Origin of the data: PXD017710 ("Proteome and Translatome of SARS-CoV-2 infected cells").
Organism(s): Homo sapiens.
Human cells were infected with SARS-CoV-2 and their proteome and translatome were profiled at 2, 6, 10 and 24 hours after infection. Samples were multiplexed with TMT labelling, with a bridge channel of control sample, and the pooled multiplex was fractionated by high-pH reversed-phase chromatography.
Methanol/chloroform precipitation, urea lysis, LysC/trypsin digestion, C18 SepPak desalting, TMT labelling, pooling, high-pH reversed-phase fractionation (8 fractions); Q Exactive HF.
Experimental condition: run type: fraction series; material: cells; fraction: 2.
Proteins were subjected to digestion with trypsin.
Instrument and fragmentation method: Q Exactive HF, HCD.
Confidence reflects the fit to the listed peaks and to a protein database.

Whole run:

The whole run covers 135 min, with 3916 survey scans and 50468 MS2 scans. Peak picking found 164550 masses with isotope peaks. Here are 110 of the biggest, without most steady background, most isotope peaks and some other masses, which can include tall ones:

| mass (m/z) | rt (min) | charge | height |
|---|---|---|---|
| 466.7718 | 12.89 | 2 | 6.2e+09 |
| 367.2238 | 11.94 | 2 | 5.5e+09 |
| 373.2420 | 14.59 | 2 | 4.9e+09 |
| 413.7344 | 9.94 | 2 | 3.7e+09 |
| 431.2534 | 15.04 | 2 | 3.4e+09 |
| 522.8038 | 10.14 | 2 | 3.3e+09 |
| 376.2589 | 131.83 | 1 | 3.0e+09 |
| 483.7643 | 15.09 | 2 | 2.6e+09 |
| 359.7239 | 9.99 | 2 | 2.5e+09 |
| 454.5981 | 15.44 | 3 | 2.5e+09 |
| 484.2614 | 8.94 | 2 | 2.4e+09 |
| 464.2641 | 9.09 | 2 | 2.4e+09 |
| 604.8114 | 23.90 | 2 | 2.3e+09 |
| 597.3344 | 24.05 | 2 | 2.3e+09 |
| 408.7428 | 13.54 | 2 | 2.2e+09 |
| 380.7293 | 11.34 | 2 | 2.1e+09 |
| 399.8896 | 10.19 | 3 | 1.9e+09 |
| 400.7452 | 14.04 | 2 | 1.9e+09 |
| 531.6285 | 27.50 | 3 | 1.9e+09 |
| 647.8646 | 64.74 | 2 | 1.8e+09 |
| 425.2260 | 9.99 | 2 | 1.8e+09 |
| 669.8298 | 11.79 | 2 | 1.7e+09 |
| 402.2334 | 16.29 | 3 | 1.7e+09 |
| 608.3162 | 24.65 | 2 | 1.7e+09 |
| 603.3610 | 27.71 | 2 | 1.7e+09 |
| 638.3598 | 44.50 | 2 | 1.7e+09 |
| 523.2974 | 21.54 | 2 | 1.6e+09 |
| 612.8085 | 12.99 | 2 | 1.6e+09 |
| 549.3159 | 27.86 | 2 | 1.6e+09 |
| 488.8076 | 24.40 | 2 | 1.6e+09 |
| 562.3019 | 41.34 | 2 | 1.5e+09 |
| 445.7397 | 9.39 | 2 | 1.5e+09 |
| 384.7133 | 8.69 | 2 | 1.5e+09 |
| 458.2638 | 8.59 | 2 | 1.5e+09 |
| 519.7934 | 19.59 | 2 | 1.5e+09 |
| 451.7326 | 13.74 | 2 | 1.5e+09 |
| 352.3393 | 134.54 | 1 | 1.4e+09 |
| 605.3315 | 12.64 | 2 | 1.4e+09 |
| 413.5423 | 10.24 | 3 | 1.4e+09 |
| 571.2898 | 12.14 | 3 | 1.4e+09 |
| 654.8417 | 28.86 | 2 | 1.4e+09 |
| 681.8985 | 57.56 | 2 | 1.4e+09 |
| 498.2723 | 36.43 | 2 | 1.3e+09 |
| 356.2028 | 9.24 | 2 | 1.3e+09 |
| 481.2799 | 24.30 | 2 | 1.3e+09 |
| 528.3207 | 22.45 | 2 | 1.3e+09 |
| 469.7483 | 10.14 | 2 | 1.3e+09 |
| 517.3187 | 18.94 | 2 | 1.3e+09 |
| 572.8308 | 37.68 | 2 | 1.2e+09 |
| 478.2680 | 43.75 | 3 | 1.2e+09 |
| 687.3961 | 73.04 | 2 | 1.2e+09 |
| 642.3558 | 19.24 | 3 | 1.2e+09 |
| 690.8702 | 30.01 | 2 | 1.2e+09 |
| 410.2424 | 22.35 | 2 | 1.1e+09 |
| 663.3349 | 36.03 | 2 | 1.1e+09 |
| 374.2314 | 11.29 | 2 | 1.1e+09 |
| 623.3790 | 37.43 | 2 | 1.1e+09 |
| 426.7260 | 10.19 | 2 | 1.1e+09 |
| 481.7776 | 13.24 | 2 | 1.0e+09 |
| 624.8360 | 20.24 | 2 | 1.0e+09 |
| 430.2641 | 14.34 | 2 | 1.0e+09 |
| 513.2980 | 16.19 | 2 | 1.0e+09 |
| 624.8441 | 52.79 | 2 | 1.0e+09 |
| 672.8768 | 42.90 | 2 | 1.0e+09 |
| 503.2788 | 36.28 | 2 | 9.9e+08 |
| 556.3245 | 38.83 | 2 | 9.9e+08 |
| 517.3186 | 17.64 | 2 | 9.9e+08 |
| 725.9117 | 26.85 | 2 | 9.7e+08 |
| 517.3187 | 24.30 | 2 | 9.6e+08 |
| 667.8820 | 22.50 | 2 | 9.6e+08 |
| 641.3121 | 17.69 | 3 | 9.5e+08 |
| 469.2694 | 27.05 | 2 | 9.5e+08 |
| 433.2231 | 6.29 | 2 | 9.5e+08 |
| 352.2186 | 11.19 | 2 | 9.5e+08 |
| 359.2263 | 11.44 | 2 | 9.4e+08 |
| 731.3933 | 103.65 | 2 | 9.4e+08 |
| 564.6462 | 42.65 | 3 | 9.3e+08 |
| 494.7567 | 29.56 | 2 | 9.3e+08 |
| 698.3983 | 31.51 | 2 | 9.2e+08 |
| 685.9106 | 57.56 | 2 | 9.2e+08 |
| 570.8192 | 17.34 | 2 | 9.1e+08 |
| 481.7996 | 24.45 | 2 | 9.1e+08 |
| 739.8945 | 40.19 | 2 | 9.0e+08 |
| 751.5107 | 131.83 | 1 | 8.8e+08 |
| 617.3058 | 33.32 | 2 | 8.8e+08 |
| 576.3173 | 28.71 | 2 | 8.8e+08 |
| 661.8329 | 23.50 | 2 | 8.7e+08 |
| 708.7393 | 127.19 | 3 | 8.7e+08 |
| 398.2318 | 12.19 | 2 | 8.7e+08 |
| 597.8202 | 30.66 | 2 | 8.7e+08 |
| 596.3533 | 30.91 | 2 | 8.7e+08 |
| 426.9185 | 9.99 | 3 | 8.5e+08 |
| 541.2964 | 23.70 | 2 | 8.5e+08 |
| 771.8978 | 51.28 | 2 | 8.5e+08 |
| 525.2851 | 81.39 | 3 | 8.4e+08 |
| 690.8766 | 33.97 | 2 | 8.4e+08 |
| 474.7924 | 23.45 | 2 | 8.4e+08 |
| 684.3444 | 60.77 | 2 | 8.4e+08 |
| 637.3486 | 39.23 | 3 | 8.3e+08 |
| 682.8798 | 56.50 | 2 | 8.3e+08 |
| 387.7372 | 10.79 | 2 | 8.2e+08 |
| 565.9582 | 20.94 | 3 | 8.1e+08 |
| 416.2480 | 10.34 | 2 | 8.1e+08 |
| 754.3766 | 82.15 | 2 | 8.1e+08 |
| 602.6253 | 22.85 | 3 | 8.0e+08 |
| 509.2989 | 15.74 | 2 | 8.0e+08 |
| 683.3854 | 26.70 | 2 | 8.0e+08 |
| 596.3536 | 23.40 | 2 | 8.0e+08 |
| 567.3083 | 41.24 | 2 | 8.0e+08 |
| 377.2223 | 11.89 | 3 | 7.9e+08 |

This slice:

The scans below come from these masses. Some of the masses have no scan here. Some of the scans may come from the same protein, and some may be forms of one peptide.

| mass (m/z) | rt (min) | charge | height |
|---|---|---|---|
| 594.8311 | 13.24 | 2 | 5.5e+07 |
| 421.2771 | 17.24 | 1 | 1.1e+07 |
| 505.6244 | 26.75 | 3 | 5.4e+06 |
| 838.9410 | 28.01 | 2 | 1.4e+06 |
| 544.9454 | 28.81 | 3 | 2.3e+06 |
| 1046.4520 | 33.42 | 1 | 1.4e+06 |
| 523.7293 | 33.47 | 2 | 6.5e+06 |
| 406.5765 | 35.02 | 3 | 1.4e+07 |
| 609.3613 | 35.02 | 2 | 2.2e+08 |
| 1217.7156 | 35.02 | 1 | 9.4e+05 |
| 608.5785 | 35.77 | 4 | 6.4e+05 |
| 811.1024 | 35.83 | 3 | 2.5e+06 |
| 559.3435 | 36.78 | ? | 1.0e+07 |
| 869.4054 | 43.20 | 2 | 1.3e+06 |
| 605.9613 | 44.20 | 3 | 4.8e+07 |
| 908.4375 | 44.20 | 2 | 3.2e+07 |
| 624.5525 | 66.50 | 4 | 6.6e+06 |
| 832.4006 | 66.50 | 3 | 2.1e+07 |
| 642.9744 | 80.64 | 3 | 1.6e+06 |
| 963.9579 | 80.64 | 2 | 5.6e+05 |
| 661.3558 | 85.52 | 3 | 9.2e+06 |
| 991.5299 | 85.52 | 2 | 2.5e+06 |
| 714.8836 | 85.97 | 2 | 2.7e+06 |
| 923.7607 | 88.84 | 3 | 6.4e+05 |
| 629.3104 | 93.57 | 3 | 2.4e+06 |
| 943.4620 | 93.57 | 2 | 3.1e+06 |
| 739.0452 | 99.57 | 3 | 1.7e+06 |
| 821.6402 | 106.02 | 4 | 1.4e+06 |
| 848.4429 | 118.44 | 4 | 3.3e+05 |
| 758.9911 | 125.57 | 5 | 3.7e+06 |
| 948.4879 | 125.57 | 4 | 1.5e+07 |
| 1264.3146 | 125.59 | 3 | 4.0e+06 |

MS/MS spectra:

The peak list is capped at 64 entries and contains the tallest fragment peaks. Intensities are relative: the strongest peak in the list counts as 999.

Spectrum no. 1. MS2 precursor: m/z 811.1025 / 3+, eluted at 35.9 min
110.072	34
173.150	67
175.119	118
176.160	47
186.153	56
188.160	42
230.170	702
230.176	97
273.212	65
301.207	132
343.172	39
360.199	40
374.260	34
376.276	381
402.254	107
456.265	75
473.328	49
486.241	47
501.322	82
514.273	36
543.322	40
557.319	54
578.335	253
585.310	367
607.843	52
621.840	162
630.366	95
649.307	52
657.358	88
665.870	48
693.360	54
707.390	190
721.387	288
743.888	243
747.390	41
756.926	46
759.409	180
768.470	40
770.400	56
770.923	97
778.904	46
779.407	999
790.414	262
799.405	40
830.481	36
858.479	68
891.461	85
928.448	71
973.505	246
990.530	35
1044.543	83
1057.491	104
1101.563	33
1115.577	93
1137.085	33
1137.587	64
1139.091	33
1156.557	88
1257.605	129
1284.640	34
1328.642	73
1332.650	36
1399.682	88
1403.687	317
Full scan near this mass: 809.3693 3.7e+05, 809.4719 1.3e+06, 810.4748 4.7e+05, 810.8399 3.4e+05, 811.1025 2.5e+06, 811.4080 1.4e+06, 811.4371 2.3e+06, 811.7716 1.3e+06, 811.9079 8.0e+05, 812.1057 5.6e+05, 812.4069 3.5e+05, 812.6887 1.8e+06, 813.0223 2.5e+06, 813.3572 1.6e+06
Candidate: [+229.1629]-PEGNK[+229.1629]EEAQVTPDSDK[+229.1629]
Confidence: firm
Protein: Filamin-B (FLNB, O75369)
Fragment annotation:
  376.28 y1
  578.34 y3
  693.36 y4
  790.41 y5
  891.46 y6
  990.53 y7
  456.27 b2
  557.32 b6++
  621.84 b7++
  657.36 b8++
  721.39 b9++
  770.92 b10++
  973.51 y7-NH3
  1101.56 y8-NH3
  230.17 whole tag

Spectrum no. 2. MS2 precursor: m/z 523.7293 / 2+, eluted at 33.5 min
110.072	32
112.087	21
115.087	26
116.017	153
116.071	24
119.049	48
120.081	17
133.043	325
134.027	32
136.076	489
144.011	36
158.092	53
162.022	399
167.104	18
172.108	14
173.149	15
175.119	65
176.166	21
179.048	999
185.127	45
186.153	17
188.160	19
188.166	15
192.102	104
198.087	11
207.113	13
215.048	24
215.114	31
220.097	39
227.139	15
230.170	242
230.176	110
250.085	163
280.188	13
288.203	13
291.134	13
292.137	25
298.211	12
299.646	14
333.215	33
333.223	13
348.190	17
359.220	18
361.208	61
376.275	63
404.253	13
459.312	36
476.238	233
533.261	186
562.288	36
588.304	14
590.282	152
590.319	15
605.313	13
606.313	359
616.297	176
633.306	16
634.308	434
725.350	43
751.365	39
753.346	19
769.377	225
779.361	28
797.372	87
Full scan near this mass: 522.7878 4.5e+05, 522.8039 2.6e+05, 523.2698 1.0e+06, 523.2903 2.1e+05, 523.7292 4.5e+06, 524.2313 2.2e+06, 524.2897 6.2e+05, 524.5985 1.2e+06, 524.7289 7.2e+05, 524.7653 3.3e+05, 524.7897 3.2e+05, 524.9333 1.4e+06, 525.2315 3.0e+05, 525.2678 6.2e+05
Candidate: [+229.1629]-MDGTYAC[+57.0215]
Confidence: firm
Protein: Filamin-B (FLNB, O75369)
Fragment annotation:
  179.05 y1
  250.09 y2
  361.21 b1
  476.24 b2
  533.26 b3
  634.31 b4
  797.37 b5
  616.30 b4-H2O
  779.36 b5-H2O
  333.22 a1
  606.31 a4
  769.38 a5
  133.04 imm(C(cam))
  136.08 imm(Y)
  230.17 whole tag

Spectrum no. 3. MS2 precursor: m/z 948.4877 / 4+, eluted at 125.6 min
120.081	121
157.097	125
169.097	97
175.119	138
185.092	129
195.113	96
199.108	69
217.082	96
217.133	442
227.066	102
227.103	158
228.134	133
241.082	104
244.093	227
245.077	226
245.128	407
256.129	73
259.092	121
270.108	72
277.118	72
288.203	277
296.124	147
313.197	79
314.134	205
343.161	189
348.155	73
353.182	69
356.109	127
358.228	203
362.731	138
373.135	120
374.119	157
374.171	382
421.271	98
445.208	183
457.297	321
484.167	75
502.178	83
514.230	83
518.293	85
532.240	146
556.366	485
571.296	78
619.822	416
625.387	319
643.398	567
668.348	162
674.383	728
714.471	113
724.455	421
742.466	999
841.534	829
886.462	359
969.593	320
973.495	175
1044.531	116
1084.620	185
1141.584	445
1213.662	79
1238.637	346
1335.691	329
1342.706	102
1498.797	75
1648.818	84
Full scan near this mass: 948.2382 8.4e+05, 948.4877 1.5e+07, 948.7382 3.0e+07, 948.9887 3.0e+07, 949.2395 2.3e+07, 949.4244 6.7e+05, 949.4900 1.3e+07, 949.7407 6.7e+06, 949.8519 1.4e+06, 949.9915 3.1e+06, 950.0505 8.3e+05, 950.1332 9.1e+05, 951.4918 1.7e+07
Candidate: [+229.1629]-QVVSVVQDEEVGLPFEASPESPPPASPDGVTEIR
Confidence: firm
Protein: Protein Niban 2 (NIBAN2, Q96TA1)
Fragment annotation:
  175.12 y1
  288.20 y2
  518.29 y4
  674.38 y6
  886.46 y8
  973.50 y9
  1044.53 y10
  1141.58 y11
  571.30 y11++
  1238.64 y12
  619.82 y12++
  1335.69 y13
  668.35 y13++
  1648.82 y16
  358.23 b1
  457.30 b2
  556.37 b3
  643.40 b4
  742.47 b5
  841.53 b6
  969.59 b7
  1084.62 b8
  1213.66 b9
  1342.71 b10
  1498.80 b12
  625.39 b4-H2O
  724.46 b5-H2O
  714.47 a5
  157.10 internal VG
  169.10 internal PA
  185.09 internal SP
  195.11 internal PP
  199.11 internal PE-CO
  217.08 internal ES
  217.13 internal PF-CO
  227.07 internal DE-H2O
  227.10 internal PE
  228.13 internal VQ
  241.08 internal EE-H2O
  244.09 internal QD
  245.08 internal DE
  245.13 internal PF
  256.13 internal ASP
  259.09 internal EE
  270.11 internal PDG
  277.12 internal FE
  296.12 internal SPE-H2O
  314.13 internal SPE
  343.16 internal VQD
  348.16 internal FEA
  353.18 internal PPAS
  356.11 internal DEE-H2O
  373.14 internal QDE
  374.12 internal DEE
  374.17 internal PFE
  445.21 internal PFEA
  502.18 internal QDEE
  532.24 internal PFEAS
  120.08 imm(F)

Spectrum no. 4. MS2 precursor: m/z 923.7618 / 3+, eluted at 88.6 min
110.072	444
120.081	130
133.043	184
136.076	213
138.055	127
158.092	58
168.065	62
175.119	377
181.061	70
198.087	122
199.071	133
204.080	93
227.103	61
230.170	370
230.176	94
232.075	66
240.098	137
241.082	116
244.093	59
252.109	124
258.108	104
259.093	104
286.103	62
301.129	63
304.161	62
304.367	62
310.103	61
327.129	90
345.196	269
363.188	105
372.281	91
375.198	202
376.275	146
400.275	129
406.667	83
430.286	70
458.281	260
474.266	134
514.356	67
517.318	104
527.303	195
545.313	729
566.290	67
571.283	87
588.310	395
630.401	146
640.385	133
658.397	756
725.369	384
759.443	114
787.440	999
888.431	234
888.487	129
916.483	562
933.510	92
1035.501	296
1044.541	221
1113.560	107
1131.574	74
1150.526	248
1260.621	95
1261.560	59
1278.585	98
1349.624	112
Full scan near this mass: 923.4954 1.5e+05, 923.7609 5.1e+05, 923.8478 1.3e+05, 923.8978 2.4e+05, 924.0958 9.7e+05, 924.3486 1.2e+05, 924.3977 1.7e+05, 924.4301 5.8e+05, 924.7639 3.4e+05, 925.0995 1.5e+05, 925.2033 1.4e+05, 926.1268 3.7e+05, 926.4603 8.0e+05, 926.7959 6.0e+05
Candidate: [+229.1629]-DLSIEEQSEC[+57.0215]AQDFYHNVAER
Confidence: firm
Protein: Rab5 GDP/GTP exchange factor (RABGEF1, Q9UJ41)
Fragment annotation:
  175.12 y1
  304.16 y2
  375.20 y3
  474.27 y4
  588.31 y5
  725.37 y6
  363.19 y6++
  888.43 y7
  1035.50 y8
  1150.53 y9
  1278.59 y10
  1349.62 y11
  345.20 b1
  458.28 b2
  545.31 b3
  658.40 b4
  787.44 b5
  916.48 b6
  1044.54 b7
  1131.57 b8
  1260.62 b9
  158.09 y1-NH3
  571.28 y5-NH3
  1261.56 y10-NH3
  527.30 b3-H2O
  640.39 b4-H2O
  1113.56 b8-H2O
  430.29 a2
  517.32 a3
  630.40 a4
  759.44 a5
  888.49 a6
  204.08 internal C[+57.0215]A-CO
  232.08 internal C[+57.0215]A
  240.10 internal EQ-H2O
  241.08 internal EE-H2O
  244.09 internal QD
  252.11 internal HN
  258.11 internal EQ
  259.09 internal EE
  301.13 internal YH
  110.07 imm(H)
  120.08 imm(F)
  133.04 imm(C(cam))
  136.08 imm(Y)
  230.17 whole tag

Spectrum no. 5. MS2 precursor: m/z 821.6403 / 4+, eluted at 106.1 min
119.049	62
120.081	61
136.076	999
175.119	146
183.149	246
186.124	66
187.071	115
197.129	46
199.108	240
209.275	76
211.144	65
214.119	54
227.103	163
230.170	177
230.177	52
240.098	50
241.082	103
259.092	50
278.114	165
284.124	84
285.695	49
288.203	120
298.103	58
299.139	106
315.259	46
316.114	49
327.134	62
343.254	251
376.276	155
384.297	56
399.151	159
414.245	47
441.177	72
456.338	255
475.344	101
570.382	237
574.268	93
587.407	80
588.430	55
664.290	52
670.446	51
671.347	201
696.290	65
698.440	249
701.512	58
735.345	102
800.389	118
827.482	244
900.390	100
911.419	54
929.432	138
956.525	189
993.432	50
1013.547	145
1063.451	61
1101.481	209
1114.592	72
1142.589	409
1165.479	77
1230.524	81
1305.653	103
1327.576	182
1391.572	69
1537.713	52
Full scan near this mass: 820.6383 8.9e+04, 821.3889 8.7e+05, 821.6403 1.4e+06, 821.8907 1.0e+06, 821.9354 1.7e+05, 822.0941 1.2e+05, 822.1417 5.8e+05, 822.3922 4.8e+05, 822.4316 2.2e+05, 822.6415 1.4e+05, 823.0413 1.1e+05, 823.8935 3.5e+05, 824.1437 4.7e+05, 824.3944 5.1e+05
Candidate: [+229.1629]-LLNQEEGEYYNVPIPEGDEEGNM[+15.9949]ELR picked at isotope +1
Confidence: firm
Protein: Protein kinase C alpha type (PRKCA, P17252)
Fragment annotation:
  175.12 y1
  288.20 y2
  735.35 y6
  993.43 y8
  1165.48 y10
  1391.57 y12
  696.29 y12++
  343.25 b1
  456.34 b2
  570.38 b3
  698.44 b4
  827.48 b5
  956.53 b6
  1013.55 b7
  1142.59 b8
  1305.65 b9
  671.35 y6-CH4SO
  800.39 y7-CH4SO
  929.43 y8-CH4SO
  1101.48 y10-CH4SO
  1230.52 y11-CH4SO
  1327.58 y12-CH4SO
  664.29 y12-CH4SO++
  1537.71 y14-CH4SO
  315.26 a1
  670.45 a4
  1114.59 a8
  183.15 internal PI-CO
  186.12 internal NV-CO
  187.07 internal EG
  197.13 internal VP
  199.11 internal PE-CO
  211.14 internal PI
  214.12 internal NV
  227.10 internal PE
  241.08 internal EE-H2O
  259.09 internal EE
  278.11 internal YN
  284.12 internal PEG
  298.10 internal EEG-H2O
  299.14 internal YY-CO
  316.11 internal EEG
  327.13 internal YY
  399.15 internal PEGD
  441.18 internal YYN
  136.08 imm(Y)
  230.17 whole tag

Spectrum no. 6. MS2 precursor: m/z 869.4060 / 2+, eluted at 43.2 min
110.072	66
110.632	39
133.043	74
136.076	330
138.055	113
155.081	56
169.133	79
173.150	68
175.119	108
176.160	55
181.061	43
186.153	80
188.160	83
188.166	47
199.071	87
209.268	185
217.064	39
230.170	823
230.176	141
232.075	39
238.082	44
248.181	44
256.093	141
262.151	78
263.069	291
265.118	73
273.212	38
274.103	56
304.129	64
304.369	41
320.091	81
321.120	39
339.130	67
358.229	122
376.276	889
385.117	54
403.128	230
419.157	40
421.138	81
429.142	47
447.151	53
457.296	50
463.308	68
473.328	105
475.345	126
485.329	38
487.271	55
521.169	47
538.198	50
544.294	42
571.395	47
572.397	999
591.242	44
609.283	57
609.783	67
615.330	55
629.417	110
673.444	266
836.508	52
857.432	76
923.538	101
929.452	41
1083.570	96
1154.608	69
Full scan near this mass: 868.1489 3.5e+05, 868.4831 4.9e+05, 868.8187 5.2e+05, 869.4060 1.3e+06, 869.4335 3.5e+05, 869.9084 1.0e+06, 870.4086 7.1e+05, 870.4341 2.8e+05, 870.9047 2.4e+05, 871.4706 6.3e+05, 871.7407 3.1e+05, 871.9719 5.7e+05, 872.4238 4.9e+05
Candidate: M[+15.9949]DGTYAC[+57.0215]SYTPVK[+229.1629]
Confidence: firm
Protein: Filamin-B (FLNB, O75369)
Fragment annotation:
  376.28 y1
  475.35 y2
  572.40 y3
  673.44 y4
  836.51 y5
  923.54 y6
  1083.57 y7
  1154.61 y8
  263.07 b2
  320.09 b3
  421.14 b4
  199.07 b2-CH4SO
  256.09 b3-CH4SO
  403.13 b4-H2O
  591.24 b6-CH4SO
  232.08 internal AC[+57.0215]
  265.12 internal TY
  274.10 internal DGT
  133.04 imm(C(cam))
  136.08 imm(Y)
  230.17 whole tag

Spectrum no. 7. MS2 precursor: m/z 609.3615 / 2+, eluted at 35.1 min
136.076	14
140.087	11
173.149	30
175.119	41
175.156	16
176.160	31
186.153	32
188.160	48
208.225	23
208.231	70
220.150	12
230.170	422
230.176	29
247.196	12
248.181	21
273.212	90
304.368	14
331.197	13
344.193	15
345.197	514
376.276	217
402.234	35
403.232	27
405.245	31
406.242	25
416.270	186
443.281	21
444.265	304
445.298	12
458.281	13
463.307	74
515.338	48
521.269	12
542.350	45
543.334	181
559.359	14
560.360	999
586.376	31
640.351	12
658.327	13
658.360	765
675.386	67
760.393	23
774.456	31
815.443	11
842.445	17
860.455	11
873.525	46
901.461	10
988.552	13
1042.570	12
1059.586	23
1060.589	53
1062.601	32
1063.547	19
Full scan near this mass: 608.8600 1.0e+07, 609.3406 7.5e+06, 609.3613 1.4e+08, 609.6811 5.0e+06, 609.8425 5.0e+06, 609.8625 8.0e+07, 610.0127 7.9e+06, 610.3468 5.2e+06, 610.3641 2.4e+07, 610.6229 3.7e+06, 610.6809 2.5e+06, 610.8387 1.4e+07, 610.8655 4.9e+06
Candidate: [+229.1629]-DVVDPSK[+229.1629]
Confidence: firm
Protein: Filamin-B (FLNB, O75369)
Fragment annotation:
  376.28 y1
  463.31 y2
  560.36 y3
  675.39 y4
  774.46 y5
  873.53 y6
  345.20 b1
  444.27 b2
  543.33 b3
  658.36 b4
  842.45 b6
  445.30 y2-H2O
  542.35 y3-H2O
  640.35 b4-H2O
  416.27 a2
  515.34 a3
  230.17 whole tag

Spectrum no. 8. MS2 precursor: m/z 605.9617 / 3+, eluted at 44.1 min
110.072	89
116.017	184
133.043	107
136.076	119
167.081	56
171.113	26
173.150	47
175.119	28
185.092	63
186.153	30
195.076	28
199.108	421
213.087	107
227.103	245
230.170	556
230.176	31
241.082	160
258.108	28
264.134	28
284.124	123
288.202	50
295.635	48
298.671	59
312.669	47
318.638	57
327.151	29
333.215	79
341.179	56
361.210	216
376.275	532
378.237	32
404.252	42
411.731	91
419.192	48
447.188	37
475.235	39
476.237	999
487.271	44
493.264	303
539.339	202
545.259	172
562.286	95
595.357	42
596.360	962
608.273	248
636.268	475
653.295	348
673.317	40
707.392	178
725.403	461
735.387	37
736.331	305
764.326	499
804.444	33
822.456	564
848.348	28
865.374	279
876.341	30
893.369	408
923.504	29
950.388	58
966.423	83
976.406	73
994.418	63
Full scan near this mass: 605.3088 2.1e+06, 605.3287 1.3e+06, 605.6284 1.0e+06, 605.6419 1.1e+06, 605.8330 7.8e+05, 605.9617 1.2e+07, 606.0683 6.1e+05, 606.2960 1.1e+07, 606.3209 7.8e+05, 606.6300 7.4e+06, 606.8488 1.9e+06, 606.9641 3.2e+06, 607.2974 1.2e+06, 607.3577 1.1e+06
Candidate: [+229.1629]-MDC[+57.0215]QETPEGYK[+229.1629]
Confidence: firm
Protein: Filamin-B (FLNB, O75369)
Fragment annotation:
  376.28 y1
  539.34 y2
  596.36 y3
  725.40 y4
  822.46 y5
  411.73 y5++
  923.50 y6
  361.21 b1
  476.24 b2
  636.27 b3
  764.33 b4
  893.37 b5
  994.42 b6
  707.39 y4-H2O
  804.44 y5-H2O
  876.34 b5-NH3
  976.41 b6-H2O
  333.22 a1
  608.27 a3
  736.33 a4
  865.37 a5
  966.42 a6
  171.11 internal TP-CO
  199.11 internal TP
  227.10 internal PE
  258.11 internal QE
  284.12 internal PEG
  447.19 internal PEGY
  133.04 imm(C(cam))
  136.08 imm(Y)
  230.17 whole tag

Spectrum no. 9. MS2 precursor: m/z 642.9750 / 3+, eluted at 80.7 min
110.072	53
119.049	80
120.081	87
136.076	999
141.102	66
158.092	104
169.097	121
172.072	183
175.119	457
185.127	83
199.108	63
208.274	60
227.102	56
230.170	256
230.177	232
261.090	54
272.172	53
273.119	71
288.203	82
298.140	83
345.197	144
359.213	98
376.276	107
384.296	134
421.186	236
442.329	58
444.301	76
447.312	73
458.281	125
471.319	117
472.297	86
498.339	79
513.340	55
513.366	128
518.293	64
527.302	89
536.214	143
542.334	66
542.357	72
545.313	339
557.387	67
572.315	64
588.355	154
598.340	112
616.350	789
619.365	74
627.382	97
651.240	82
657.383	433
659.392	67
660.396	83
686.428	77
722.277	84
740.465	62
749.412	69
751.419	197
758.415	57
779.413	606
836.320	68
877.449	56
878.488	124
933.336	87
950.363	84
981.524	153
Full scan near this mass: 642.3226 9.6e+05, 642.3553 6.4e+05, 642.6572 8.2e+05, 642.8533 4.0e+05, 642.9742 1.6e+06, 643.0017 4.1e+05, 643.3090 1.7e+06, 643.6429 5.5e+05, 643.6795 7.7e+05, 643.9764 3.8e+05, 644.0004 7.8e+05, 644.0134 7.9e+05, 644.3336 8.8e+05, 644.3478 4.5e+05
Candidate: [+229.1629]-DLSAYVVNNADDMDR
Confidence: firm
Protein: Kinesin-like protein KIF3A (KIF3A, Q9Y496)
Fragment annotation:
  175.12 y1
  421.19 y3
  536.21 y4
  651.24 y5
  722.28 y6
  836.32 y7
  950.36 y8
  345.20 b1
  458.28 b2
  545.31 b3
  616.35 b4
  779.41 b5
  878.49 b6
  158.09 y1-NH3
  273.12 y2-NH3
  933.34 y8-NH3
  527.30 b3-H2O
  598.34 b4-H2O
  588.36 a4
  751.42 a5
  136.08 imm(Y)
  230.17 whole tag

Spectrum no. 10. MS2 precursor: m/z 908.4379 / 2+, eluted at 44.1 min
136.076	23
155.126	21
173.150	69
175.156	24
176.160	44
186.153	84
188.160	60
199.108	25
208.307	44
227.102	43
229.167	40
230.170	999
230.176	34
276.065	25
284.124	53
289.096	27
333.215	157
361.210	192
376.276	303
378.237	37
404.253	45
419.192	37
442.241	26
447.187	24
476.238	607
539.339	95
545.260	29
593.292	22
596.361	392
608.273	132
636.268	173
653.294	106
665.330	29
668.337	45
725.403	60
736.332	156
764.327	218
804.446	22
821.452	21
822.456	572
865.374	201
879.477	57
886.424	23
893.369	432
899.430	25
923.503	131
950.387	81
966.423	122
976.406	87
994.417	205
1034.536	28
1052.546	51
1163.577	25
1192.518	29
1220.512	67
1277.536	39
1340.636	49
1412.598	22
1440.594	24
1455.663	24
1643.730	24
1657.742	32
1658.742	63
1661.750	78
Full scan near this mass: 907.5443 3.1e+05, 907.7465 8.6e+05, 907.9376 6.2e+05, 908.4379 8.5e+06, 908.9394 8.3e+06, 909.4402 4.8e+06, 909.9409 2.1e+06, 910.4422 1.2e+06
The same neutral mass as scan 8, at another charge and at about the same time. Shared peaks include that scan's b5, b6, y1, y2, y3, y4, y5 and y6.
Candidate: [+229.1629]-MDC[+57.0215]QETPEGYK[+229.1629]
Confidence: firm
Protein: Filamin-B (FLNB, O75369)
Fragment annotation:
  376.28 y1
  539.34 y2
  596.36 y3
  725.40 y4
  822.46 y5
  923.50 y6
  1052.55 y7
  1340.64 y9
  1455.66 y10
  361.21 b1
  476.24 b2
  636.27 b3
  764.33 b4
  893.37 b5
  994.42 b6
  1220.51 b8
  1277.54 b9
  1440.59 b10
  804.45 y5-H2O
  1034.54 y7-H2O
  1163.58 y8-NH3
  976.41 b6-H2O
  333.22 a1
  608.27 a3
  736.33 a4
  865.37 a5
  966.42 a6
  1192.52 a8
  1412.60 a10
  899.43 precursor-H2O++
  199.11 internal TP
  227.10 internal PE
  276.07 internal DC[+57.0215]
  284.12 internal PEG
  289.10 internal C[+57.0215]Q
  447.19 internal PEGY
  136.08 imm(Y)
  230.17 whole tag

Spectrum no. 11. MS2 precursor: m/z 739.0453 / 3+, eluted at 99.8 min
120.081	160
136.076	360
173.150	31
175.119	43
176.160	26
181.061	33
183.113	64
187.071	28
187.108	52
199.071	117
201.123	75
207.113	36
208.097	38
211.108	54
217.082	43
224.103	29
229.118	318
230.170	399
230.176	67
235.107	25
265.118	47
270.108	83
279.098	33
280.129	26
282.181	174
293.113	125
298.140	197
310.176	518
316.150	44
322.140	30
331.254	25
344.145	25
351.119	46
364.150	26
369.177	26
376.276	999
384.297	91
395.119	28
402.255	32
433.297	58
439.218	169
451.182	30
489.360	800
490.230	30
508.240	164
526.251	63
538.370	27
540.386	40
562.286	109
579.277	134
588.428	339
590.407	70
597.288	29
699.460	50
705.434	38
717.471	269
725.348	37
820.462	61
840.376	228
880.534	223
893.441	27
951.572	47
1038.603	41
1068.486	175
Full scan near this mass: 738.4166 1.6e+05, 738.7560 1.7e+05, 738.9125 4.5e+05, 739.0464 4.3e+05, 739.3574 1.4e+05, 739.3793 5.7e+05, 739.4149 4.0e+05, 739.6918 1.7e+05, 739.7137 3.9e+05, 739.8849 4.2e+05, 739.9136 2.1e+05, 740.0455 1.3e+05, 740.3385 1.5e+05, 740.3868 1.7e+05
Candidate: [+229.1629]-TAC[+57.0215]YDIDVEVDDTLK[+229.1629]
Confidence: firm
Protein: SWI/SNF-related matrix-associated actin-dependent regulator of chromatin subfamily D member 1 (SMARCD1, Q96GM5)
Fragment annotation:
  376.28 y1
  489.36 y2
  590.41 y3
  705.43 y4
  820.46 y5
  402.26 b2
  562.29 b3
  725.35 b4
  840.38 b5
  1068.49 b7
  344.15 internal DID
  136.08 imm(Y)
  230.17 whole tag

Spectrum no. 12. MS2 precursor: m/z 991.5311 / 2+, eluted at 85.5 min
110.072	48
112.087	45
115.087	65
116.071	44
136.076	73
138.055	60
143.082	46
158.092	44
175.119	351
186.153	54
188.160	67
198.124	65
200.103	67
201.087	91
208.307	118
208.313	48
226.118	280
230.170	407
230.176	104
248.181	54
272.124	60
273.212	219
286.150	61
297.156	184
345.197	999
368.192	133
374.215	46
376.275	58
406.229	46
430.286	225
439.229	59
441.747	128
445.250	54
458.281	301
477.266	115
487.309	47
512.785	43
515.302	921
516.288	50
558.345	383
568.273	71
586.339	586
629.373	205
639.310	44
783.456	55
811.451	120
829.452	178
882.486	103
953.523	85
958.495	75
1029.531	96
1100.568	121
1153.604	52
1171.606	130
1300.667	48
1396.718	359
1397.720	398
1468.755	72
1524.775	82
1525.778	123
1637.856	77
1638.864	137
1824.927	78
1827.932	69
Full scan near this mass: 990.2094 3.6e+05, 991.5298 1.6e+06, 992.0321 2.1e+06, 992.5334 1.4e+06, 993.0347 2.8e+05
Candidate: [+229.1629]-DLGAPQAAAEAELAAAQR
Confidence: firm
Protein: Laminin subunit alpha-5 (LAMA5, O15230)
Fragment annotation:
  175.12 y1
  374.22 y3
  445.25 y4
  516.29 y5
  629.37 y6
  829.45 y8
  958.50 y9
  1029.53 y10
  1100.57 y11
  1171.61 y12
  1396.72 y14
  1524.78 y16
  1637.86 y17
  345.20 b1
  458.28 b2
  515.30 b3
  586.34 b4
  811.45 b6
  882.49 b7
  953.52 b8
  1153.60 b10
  158.09 y1-NH3
  286.15 y2-NH3
  430.29 a2
  487.31 a3
  558.35 a4
  783.46 a6
  115.09 internal AA-CO
  143.08 internal AA
  198.12 internal PQ-CO
  200.10 internal QA
  201.09 internal AE
  226.12 internal PQ
  272.12 internal AAE
  297.16 internal APQ
  368.19 internal APQA
  439.23 internal PQAAA
  568.27 internal PQAAAE
  112.09 imm(R-NH3)
  230.17 whole tag
  1397.72 y14 isotope
  1525.78 y16 isotope
  1638.86 y17 isotope

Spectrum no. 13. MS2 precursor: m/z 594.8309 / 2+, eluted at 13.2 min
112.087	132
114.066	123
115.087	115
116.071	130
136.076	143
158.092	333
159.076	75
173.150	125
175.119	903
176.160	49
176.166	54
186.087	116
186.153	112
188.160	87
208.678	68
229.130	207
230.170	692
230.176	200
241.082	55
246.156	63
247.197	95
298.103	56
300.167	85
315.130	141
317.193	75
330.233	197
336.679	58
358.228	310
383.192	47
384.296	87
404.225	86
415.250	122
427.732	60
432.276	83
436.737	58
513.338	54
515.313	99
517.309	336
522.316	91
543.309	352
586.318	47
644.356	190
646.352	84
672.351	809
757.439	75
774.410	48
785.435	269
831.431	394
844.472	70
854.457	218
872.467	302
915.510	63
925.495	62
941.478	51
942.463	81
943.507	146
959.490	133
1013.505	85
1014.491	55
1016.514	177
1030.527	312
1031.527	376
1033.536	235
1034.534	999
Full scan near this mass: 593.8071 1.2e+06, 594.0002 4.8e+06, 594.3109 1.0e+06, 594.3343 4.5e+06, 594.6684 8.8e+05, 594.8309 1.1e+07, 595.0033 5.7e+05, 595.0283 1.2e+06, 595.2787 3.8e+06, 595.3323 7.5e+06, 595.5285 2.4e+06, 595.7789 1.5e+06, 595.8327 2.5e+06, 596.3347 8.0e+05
Candidate: [+229.1629]-QGQELSAAR
Confidence: firm
Protein: UBX domain-containing protein 1 (UBXN1, Q04323)
Fragment annotation:
  175.12 y1
  246.16 y2
  317.19 y3
  404.23 y4
  517.31 y5
  646.35 y6
  774.41 y7
  831.43 y8
  358.23 b1
  415.25 b2
  543.31 b3
  672.35 b4
  785.44 b5
  872.47 b6
  943.51 b7
  158.09 y1-NH3
  229.13 y2-NH3
  300.17 y3-NH3
  854.46 b6-H2O
  925.50 b7-H2O
  330.23 a1
  515.31 a3
  644.36 a4
  757.44 a5
  844.47 a6
  915.51 a7
  586.32 precursor-NH3++
  159.08 internal SA
  186.09 internal GQ
  315.13 internal GQE
  112.09 imm(R-NH3)
  230.17 whole tag

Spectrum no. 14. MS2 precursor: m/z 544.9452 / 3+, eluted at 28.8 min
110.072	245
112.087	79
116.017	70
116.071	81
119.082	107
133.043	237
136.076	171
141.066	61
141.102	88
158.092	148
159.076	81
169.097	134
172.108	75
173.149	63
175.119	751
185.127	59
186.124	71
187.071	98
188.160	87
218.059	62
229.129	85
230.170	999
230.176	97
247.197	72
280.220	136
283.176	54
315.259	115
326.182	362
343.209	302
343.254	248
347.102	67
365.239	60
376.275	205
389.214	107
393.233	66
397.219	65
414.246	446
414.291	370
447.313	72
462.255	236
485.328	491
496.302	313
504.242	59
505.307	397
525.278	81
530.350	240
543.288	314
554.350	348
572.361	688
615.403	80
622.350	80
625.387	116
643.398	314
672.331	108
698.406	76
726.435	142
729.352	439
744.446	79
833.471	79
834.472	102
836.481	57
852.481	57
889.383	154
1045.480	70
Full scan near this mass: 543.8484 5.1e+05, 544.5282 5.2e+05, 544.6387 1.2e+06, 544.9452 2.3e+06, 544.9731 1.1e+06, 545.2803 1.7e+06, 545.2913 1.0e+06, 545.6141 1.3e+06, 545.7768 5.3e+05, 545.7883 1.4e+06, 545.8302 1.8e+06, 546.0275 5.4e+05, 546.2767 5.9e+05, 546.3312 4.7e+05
Candidate: [+229.1629]-IAASATC[+57.0215]GEEAPAR
Confidence: firm
Protein: Laminin subunit alpha-5 (LAMA5, O15230)
Fragment annotation:
  175.12 y1
  343.21 y3
  172.11 y3++
  414.25 y4
  543.29 y5
  672.33 y6
  729.35 y7
  889.38 y8
  343.25 b1
  414.29 b2
  485.33 b3
  572.36 b4
  643.40 b5
  744.45 b6
  158.09 y1-NH3
  229.13 y2-NH3
  326.18 y3-NH3
  397.22 y4-NH3
  525.28 y5-H2O
  554.35 b4-H2O
  625.39 b5-H2O
  726.44 b6-H2O
  315.26 a1
  615.40 a5
  141.07 internal AS-H2O
  141.10 internal AP-CO
  159.08 internal AS
  169.10 internal AP
  187.07 internal GE
  218.06 internal C[+57.0215]G
  347.10 internal C[+57.0215]GE
  112.09 imm(R-NH3)
  133.04 imm(C(cam))
  230.17 whole tag

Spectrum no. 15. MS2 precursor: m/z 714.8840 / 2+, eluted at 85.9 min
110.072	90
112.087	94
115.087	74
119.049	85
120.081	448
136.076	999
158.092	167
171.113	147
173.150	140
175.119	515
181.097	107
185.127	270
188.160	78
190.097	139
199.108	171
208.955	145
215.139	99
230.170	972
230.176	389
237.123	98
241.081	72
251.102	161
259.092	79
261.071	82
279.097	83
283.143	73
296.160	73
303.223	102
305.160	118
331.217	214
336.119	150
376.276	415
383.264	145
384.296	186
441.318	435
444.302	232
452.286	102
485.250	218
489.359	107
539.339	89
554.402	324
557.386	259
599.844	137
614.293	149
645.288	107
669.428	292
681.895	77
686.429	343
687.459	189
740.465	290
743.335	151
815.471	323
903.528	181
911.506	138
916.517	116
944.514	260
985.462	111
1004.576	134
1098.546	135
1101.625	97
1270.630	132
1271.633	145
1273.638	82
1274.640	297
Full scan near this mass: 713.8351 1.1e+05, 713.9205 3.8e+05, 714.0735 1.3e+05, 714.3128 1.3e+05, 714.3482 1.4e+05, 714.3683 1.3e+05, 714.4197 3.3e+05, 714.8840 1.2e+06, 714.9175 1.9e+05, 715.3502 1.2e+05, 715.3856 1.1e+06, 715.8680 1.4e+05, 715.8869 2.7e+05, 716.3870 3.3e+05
Candidate: [+229.1629]-TLLEEEYFR
Confidence: firm
Protein: DNA mismatch repair protein Msh6 (MSH6, P52701)
Fragment annotation:
  175.12 y1
  485.25 y3
  614.29 y4
  743.34 y5
  985.46 y7
  1098.55 y8
  331.22 b1
  444.30 b2
  557.39 b3
  686.43 b4
  815.47 b5
  944.51 b6
  158.09 y1-NH3
  305.16 y2-NH3
  303.22 a1
  916.52 a6
  112.09 imm(R-NH3)
  120.08 imm(F)
  136.08 imm(Y)
  230.17 whole tag

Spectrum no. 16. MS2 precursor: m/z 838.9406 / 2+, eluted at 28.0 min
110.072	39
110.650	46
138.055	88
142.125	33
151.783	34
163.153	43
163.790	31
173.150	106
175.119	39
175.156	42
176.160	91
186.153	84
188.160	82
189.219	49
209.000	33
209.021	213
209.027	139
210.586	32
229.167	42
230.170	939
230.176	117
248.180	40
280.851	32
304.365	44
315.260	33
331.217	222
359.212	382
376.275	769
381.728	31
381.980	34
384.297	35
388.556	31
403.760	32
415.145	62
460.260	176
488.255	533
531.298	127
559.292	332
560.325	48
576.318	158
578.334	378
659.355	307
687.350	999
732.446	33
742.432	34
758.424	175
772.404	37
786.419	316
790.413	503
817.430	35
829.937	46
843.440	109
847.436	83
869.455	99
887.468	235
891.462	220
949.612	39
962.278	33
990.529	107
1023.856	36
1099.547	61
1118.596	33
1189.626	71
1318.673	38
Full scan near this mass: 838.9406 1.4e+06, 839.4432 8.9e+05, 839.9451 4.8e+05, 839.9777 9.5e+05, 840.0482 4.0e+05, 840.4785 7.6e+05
Against scan 1, this peptide measures about 754.42 Da lighter. Recurring here: scan 1's y1, y3, y5, y6 and y7.
Candidate: [+229.1629]-EEAQVTPDSDK[+229.1629]
Confidence: firm
Protein: Filamin-B (FLNB, O75369)
Fragment annotation:
  376.28 y1
  578.33 y3
  790.41 y5
  891.46 y6
  990.53 y7
  1118.60 y8
  1189.63 y9
  1318.67 y10
  359.21 b1
  488.26 b2
  559.29 b3
  687.35 b4
  786.42 b5
  887.47 b6
  1099.55 b8
  560.33 y3-H2O
  772.40 y5-H2O
  869.46 b6-H2O
  331.22 a1
  460.26 a2
  531.30 a3
  659.36 a4
  758.42 a5
  829.94 precursor-H2O++
  415.15 internal PDSD
  230.17 whole tag

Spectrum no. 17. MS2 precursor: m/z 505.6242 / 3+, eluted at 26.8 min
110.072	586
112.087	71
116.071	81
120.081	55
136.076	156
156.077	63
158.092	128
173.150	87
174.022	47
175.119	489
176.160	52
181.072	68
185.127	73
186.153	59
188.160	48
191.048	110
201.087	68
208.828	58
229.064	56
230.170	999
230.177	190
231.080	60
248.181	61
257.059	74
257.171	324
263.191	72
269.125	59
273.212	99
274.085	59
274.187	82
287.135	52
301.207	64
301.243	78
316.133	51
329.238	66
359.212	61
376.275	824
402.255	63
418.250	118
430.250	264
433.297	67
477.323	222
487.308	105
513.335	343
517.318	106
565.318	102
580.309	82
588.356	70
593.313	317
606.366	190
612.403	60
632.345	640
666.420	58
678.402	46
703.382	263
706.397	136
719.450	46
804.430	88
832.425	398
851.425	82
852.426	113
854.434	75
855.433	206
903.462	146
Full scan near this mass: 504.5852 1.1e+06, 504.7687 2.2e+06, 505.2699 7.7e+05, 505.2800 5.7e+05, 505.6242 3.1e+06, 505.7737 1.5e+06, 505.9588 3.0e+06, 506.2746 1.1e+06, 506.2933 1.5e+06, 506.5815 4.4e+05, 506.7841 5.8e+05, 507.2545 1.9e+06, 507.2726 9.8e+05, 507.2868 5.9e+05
Candidate: [+229.1629]-STVDAEAVHK[+229.1629]
Confidence: firm
Protein: DNA mismatch repair protein Msh6 (MSH6, P52701)
Fragment annotation:
  376.28 y1
  513.34 y2
  257.17 y2++
  612.40 y3
  418.25 b2
  517.32 b3
  632.35 b4
  703.38 b5
  832.43 b6
  903.46 b7
  666.42 y4-NH3
  804.43 a6
  110.07 imm(H)
  230.17 whole tag

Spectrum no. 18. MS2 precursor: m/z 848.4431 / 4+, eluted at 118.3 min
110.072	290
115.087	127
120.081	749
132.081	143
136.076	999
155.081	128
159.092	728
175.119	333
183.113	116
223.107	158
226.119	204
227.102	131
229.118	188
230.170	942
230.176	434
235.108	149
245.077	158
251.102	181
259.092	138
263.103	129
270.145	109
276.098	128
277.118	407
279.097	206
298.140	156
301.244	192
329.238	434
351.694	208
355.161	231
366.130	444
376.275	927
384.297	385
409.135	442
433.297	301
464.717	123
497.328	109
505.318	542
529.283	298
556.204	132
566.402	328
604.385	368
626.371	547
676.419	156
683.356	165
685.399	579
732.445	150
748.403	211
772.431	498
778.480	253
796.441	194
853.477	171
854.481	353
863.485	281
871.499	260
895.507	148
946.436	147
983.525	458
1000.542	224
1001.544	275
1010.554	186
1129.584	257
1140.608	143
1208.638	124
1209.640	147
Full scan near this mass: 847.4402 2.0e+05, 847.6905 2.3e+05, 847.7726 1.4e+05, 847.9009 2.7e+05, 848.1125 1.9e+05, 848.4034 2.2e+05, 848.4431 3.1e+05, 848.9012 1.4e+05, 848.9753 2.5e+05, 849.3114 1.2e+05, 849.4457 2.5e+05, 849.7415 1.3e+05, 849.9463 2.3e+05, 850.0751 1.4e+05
Candidate: unidentified

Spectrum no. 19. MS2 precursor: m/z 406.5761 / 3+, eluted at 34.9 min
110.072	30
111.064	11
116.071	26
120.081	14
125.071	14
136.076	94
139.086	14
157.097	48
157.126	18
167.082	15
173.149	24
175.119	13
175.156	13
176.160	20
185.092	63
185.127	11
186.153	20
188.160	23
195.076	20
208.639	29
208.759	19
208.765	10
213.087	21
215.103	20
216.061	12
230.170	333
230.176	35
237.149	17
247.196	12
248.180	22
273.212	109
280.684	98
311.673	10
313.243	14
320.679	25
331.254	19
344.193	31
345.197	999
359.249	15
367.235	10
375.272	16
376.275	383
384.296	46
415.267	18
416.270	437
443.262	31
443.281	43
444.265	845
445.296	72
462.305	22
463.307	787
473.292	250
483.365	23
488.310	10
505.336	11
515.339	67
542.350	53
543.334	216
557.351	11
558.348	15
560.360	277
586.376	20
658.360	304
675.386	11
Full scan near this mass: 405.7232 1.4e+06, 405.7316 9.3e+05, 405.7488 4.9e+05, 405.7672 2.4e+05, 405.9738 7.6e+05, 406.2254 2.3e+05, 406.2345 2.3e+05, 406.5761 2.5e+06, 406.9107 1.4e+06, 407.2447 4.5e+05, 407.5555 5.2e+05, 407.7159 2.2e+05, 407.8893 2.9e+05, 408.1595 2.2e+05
The same neutral mass as scan 7, at another charge and at about the same time. Shared peaks include scan 7's b1, b2, b3, b4, y1, y2, y3 and y4.
Candidate: [+229.1629]-DVVDPSK[+229.1629]
Confidence: firm
Protein: Filamin-B (FLNB, O75369)
Fragment annotation:
  376.28 y1
  463.31 y2
  560.36 y3
  280.68 y3++
  675.39 y4
  345.20 b1
  444.27 b2
  543.33 b3
  658.36 b4
  359.25 y1-NH3
  445.30 y2-H2O
  542.35 y3-H2O
  416.27 a2
  515.34 a3
  157.10 internal PS-CO
  167.08 internal PS-H2O
  185.09 internal PS
  213.09 internal DP
  215.10 internal VD
  230.17 whole tag

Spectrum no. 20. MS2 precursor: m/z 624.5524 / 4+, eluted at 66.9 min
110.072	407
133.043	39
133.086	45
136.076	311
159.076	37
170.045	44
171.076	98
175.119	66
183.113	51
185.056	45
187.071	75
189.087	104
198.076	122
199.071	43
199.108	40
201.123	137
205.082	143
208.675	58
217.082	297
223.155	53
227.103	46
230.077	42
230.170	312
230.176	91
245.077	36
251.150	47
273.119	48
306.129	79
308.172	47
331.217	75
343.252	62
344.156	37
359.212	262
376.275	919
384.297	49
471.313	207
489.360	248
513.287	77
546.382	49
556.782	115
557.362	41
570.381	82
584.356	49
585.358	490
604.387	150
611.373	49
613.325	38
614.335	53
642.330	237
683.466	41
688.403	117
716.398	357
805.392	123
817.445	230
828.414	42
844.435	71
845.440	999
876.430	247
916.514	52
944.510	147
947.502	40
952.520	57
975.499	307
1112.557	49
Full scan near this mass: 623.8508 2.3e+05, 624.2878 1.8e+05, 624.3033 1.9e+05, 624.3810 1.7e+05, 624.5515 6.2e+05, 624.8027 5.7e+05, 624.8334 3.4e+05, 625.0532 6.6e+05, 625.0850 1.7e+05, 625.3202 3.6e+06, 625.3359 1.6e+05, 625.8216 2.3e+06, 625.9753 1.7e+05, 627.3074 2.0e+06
Candidate: [+229.1629]-EPGEYAVHIM[+15.9949]C[+57.0215]DDEDIK[+229.1629]
Confidence: firm
Protein: Filamin-B (FLNB, O75369)
Fragment annotation:
  376.28 y1
  489.36 y2
  604.39 y3
  359.21 b1
  513.29 b3
  642.33 b4
  805.39 b5
  876.43 b6
  975.50 b7
  1112.56 b8
  556.78 b8++
  613.33 b9++
  716.40 y4-NH3
  331.22 a1
  614.34 a4
  947.50 a7
  159.08 internal GE-CO
  187.07 internal GE
  217.08 internal DE-CO
  223.16 internal HI-CO
  245.08 internal DE
  251.15 internal HI
  308.17 internal AVH
  110.07 imm(H)
  133.04 imm(C(cam))
  136.08 imm(Y)
  230.17 whole tag

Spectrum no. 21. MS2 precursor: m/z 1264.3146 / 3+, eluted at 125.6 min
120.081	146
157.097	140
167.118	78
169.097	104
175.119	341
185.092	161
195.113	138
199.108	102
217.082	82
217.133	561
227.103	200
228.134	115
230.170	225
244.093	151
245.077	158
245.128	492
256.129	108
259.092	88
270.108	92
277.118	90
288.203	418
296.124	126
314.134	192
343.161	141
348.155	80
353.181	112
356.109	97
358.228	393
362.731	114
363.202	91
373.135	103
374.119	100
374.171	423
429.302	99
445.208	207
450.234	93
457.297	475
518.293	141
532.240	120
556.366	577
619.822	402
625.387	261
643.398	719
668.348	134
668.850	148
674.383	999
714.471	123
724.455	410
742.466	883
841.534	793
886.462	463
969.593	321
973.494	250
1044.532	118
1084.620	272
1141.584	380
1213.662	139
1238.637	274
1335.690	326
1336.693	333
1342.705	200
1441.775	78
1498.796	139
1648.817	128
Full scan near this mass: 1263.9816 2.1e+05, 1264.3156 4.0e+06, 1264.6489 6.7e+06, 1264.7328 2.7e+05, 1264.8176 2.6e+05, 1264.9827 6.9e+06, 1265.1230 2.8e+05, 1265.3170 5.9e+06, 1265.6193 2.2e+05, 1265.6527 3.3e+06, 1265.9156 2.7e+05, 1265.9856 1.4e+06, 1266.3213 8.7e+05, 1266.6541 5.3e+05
Same neutral mass as scan 3, at another charge and at about the same time. Recurring here: that scan's y9, y10, y11, y12, y12++, y13, y13++ and y16.
Candidate: [+229.1629]-QVVSVVQDEEVGLPFEASPESPPPASPDGVTEIR
Confidence: firm
Protein: Protein Niban 2 (NIBAN2, Q96TA1)
Fragment annotation:
  175.12 y1
  288.20 y2
  518.29 y4
  674.38 y6
  886.46 y8
  973.49 y9
  1044.53 y10
  1141.58 y11
  1238.64 y12
  619.82 y12++
  1335.69 y13
  668.35 y13++
  1648.82 y16
  358.23 b1
  457.30 b2
  556.37 b3
  643.40 b4
  742.47 b5
  841.53 b6
  969.59 b7
  1084.62 b8
  1213.66 b9
  1342.71 b10
  1441.78 b11
  1498.80 b12
  625.39 b4-H2O
  724.46 b5-H2O
  429.30 a2
  714.47 a5
  157.10 internal VG
  167.12 internal PP-CO
  169.10 internal PA
  185.09 internal SP
  195.11 internal PP
  199.11 internal PE-CO
  217.08 internal ES
  217.13 internal PF-CO
  227.10 internal PE
  228.13 internal VQ
  244.09 internal QD
  245.08 internal DE
  245.13 internal PF
  256.13 internal ASP
  259.09 internal EE
  270.11 internal PDG
  277.12 internal FE
  296.12 internal SPE-H2O
  314.13 internal SPE
  343.16 internal VQD
  348.16 internal FEA
  353.18 internal PPAS
  356.11 internal DEE-H2O
  363.20 internal PPPA
  373.14 internal QDE
  374.12 internal DEE
  374.17 internal PFE
  445.21 internal PFEA
  450.23 internal PPPAS
  532.24 internal PFEAS
  120.08 imm(F)
  230.17 whole tag
  668.85 y13++ isotope
  1336.69 y13 isotope

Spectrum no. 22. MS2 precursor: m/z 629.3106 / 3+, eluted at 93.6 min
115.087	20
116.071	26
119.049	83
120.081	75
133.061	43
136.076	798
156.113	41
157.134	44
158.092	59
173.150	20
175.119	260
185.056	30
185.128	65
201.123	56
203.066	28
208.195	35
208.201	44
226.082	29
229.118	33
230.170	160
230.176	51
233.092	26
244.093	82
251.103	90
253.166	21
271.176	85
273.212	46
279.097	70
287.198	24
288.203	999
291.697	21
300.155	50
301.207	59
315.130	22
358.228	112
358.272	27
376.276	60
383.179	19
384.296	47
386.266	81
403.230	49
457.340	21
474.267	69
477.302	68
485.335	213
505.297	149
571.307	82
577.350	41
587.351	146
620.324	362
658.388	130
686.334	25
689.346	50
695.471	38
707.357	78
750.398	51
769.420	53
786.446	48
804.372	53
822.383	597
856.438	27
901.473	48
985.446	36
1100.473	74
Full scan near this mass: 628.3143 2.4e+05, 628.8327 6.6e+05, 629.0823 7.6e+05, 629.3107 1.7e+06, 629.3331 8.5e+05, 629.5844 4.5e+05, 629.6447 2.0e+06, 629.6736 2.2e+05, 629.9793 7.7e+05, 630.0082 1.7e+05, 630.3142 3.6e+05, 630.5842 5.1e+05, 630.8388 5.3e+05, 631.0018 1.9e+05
Candidate: [+229.1629]-AGFDSDYDQALADIR
Confidence: firm
Protein: DNA mismatch repair protein Msh6 (MSH6, P52701)
Fragment annotation:
  175.12 y1
  288.20 y2
  403.23 y3
  474.27 y4
  587.35 y5
  658.39 y6
  786.45 y7
  901.47 y8
  301.21 b1
  358.23 b2
  505.30 b3
  620.32 b4
  707.36 b5
  822.38 b6
  985.45 b7
  1100.47 b8
  158.09 y1-NH3
  271.18 y2-NH3
  769.42 y7-NH3
  689.35 b5-H2O
  804.37 b6-H2O
  273.21 a1
  477.30 a3
  157.13 internal AL-CO
  185.06 internal DS-H2O
  185.13 internal AL
  201.12 internal DI-CO
  203.07 internal DS
  229.12 internal DI
  244.09 internal DQ
  251.10 internal DY-CO
  279.10 internal DY
  300.16 internal LAD
  315.13 internal DQA
  120.08 imm(F)
  136.08 imm(Y)
  230.17 whole tag

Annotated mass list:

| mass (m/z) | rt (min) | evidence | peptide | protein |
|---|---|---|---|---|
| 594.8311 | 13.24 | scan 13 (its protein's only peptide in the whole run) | [+229.1629]-QGQELSAAR | UBXN1 (rests on one peptide) |
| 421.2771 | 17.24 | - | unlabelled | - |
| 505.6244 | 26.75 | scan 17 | [+229.1629]-STVDAEAVHK[+229.1629] | MSH6 |
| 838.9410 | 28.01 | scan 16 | [+229.1629]-EEAQVTPDSDK[+229.1629] | FLNB |
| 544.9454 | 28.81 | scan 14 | [+229.1629]-IAASATC[+57.0215]GEEAPAR | LAMA5 |
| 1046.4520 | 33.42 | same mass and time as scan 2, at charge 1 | [+229.1629]-MDGTYAC[+57.0215] | FLNB |
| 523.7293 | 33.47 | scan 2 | [+229.1629]-MDGTYAC[+57.0215] | FLNB |
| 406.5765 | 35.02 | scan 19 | [+229.1629]-DVVDPSK[+229.1629] | FLNB |
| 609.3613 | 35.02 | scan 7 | [+229.1629]-DVVDPSK[+229.1629] | FLNB |
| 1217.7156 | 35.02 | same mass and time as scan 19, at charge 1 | [+229.1629]-DVVDPSK[+229.1629] | FLNB |
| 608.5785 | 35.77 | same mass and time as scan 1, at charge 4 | [+229.1629]-PEGNK[+229.1629]EEAQVTPDSDK[+229.1629] | FLNB |
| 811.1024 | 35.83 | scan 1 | [+229.1629]-PEGNK[+229.1629]EEAQVTPDSDK[+229.1629] | FLNB |
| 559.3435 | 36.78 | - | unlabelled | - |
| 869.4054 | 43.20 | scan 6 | M[+15.9949]DGTYAC[+57.0215]SYTPVK[+229.1629] | FLNB |
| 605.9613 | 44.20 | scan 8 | [+229.1629]-MDC[+57.0215]QETPEGYK[+229.1629] | FLNB |
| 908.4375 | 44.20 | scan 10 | [+229.1629]-MDC[+57.0215]QETPEGYK[+229.1629] | FLNB |
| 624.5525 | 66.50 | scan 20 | [+229.1629]-EPGEYAVHIM[+15.9949]C[+57.0215]DDEDIK[+229.1629] | FLNB |
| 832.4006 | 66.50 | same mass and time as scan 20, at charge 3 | [+229.1629]-EPGEYAVHIM[+15.9949]C[+57.0215]DDEDIK[+229.1629] | FLNB |
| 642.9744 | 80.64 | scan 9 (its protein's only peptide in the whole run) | [+229.1629]-DLSAYVVNNADDMDR | KIF3A (rests on one peptide) |
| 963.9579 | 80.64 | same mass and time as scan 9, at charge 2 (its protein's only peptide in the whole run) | [+229.1629]-DLSAYVVNNADDMDR | KIF3A (rests on one peptide) |
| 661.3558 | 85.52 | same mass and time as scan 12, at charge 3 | [+229.1629]-DLGAPQAAAEAELAAAQR | LAMA5 |
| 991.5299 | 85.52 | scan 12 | [+229.1629]-DLGAPQAAAEAELAAAQR | LAMA5 |
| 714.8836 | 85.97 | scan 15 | [+229.1629]-TLLEEEYFR | MSH6 |
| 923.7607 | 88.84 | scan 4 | [+229.1629]-DLSIEEQSEC[+57.0215]AQDFYHNVAER | RABGEF1 |
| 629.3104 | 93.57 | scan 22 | [+229.1629]-AGFDSDYDQALADIR | MSH6 |
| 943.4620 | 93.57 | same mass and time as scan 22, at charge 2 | [+229.1629]-AGFDSDYDQALADIR | MSH6 |
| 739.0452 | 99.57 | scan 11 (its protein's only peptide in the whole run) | [+229.1629]-TAC[+57.0215]YDIDVEVDDTLK[+229.1629] | SMARCD1 (rests on one peptide) |
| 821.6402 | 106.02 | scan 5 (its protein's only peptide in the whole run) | [+229.1629]-LLNQEEGEYYNVPIPEGDEEGNM[+15.9949]ELR picked at isotope +1 | PRKCA (rests on one peptide) |
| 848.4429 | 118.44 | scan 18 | unlabelled | - |
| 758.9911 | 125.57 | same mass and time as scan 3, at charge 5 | [+229.1629]-QVVSVVQDEEVGLPFEASPESPPPASPDGVTEIR | NIBAN2 |
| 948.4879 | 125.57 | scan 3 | [+229.1629]-QVVSVVQDEEVGLPFEASPESPPPASPDGVTEIR | NIBAN2 |
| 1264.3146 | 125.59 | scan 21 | [+229.1629]-QVVSVVQDEEVGLPFEASPESPPPASPDGVTEIR | NIBAN2 |

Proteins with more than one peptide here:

- Scans 1, 2, 6, 7, 8, 10, 16, 19 and 20: 7 peptides of Filamin-B (FLNB, O75369). These scans cover residues 296-311, 612-628, 700-712, 1417-1423 and 2429-2439 of its 2602 residues.
- Scans 12 and 14: 2 peptides of Laminin subunit alpha-5 (LAMA5, O15230). These scans cover residues 58-71 and 2330-2347 of its 3695 residues.
- Scans 15, 17 and 22: 3 peptides of DNA mismatch repair protein Msh6 (MSH6, P52701). These scans cover residues 636-644, 931-945 and 1343-1352 of its 1360 residues.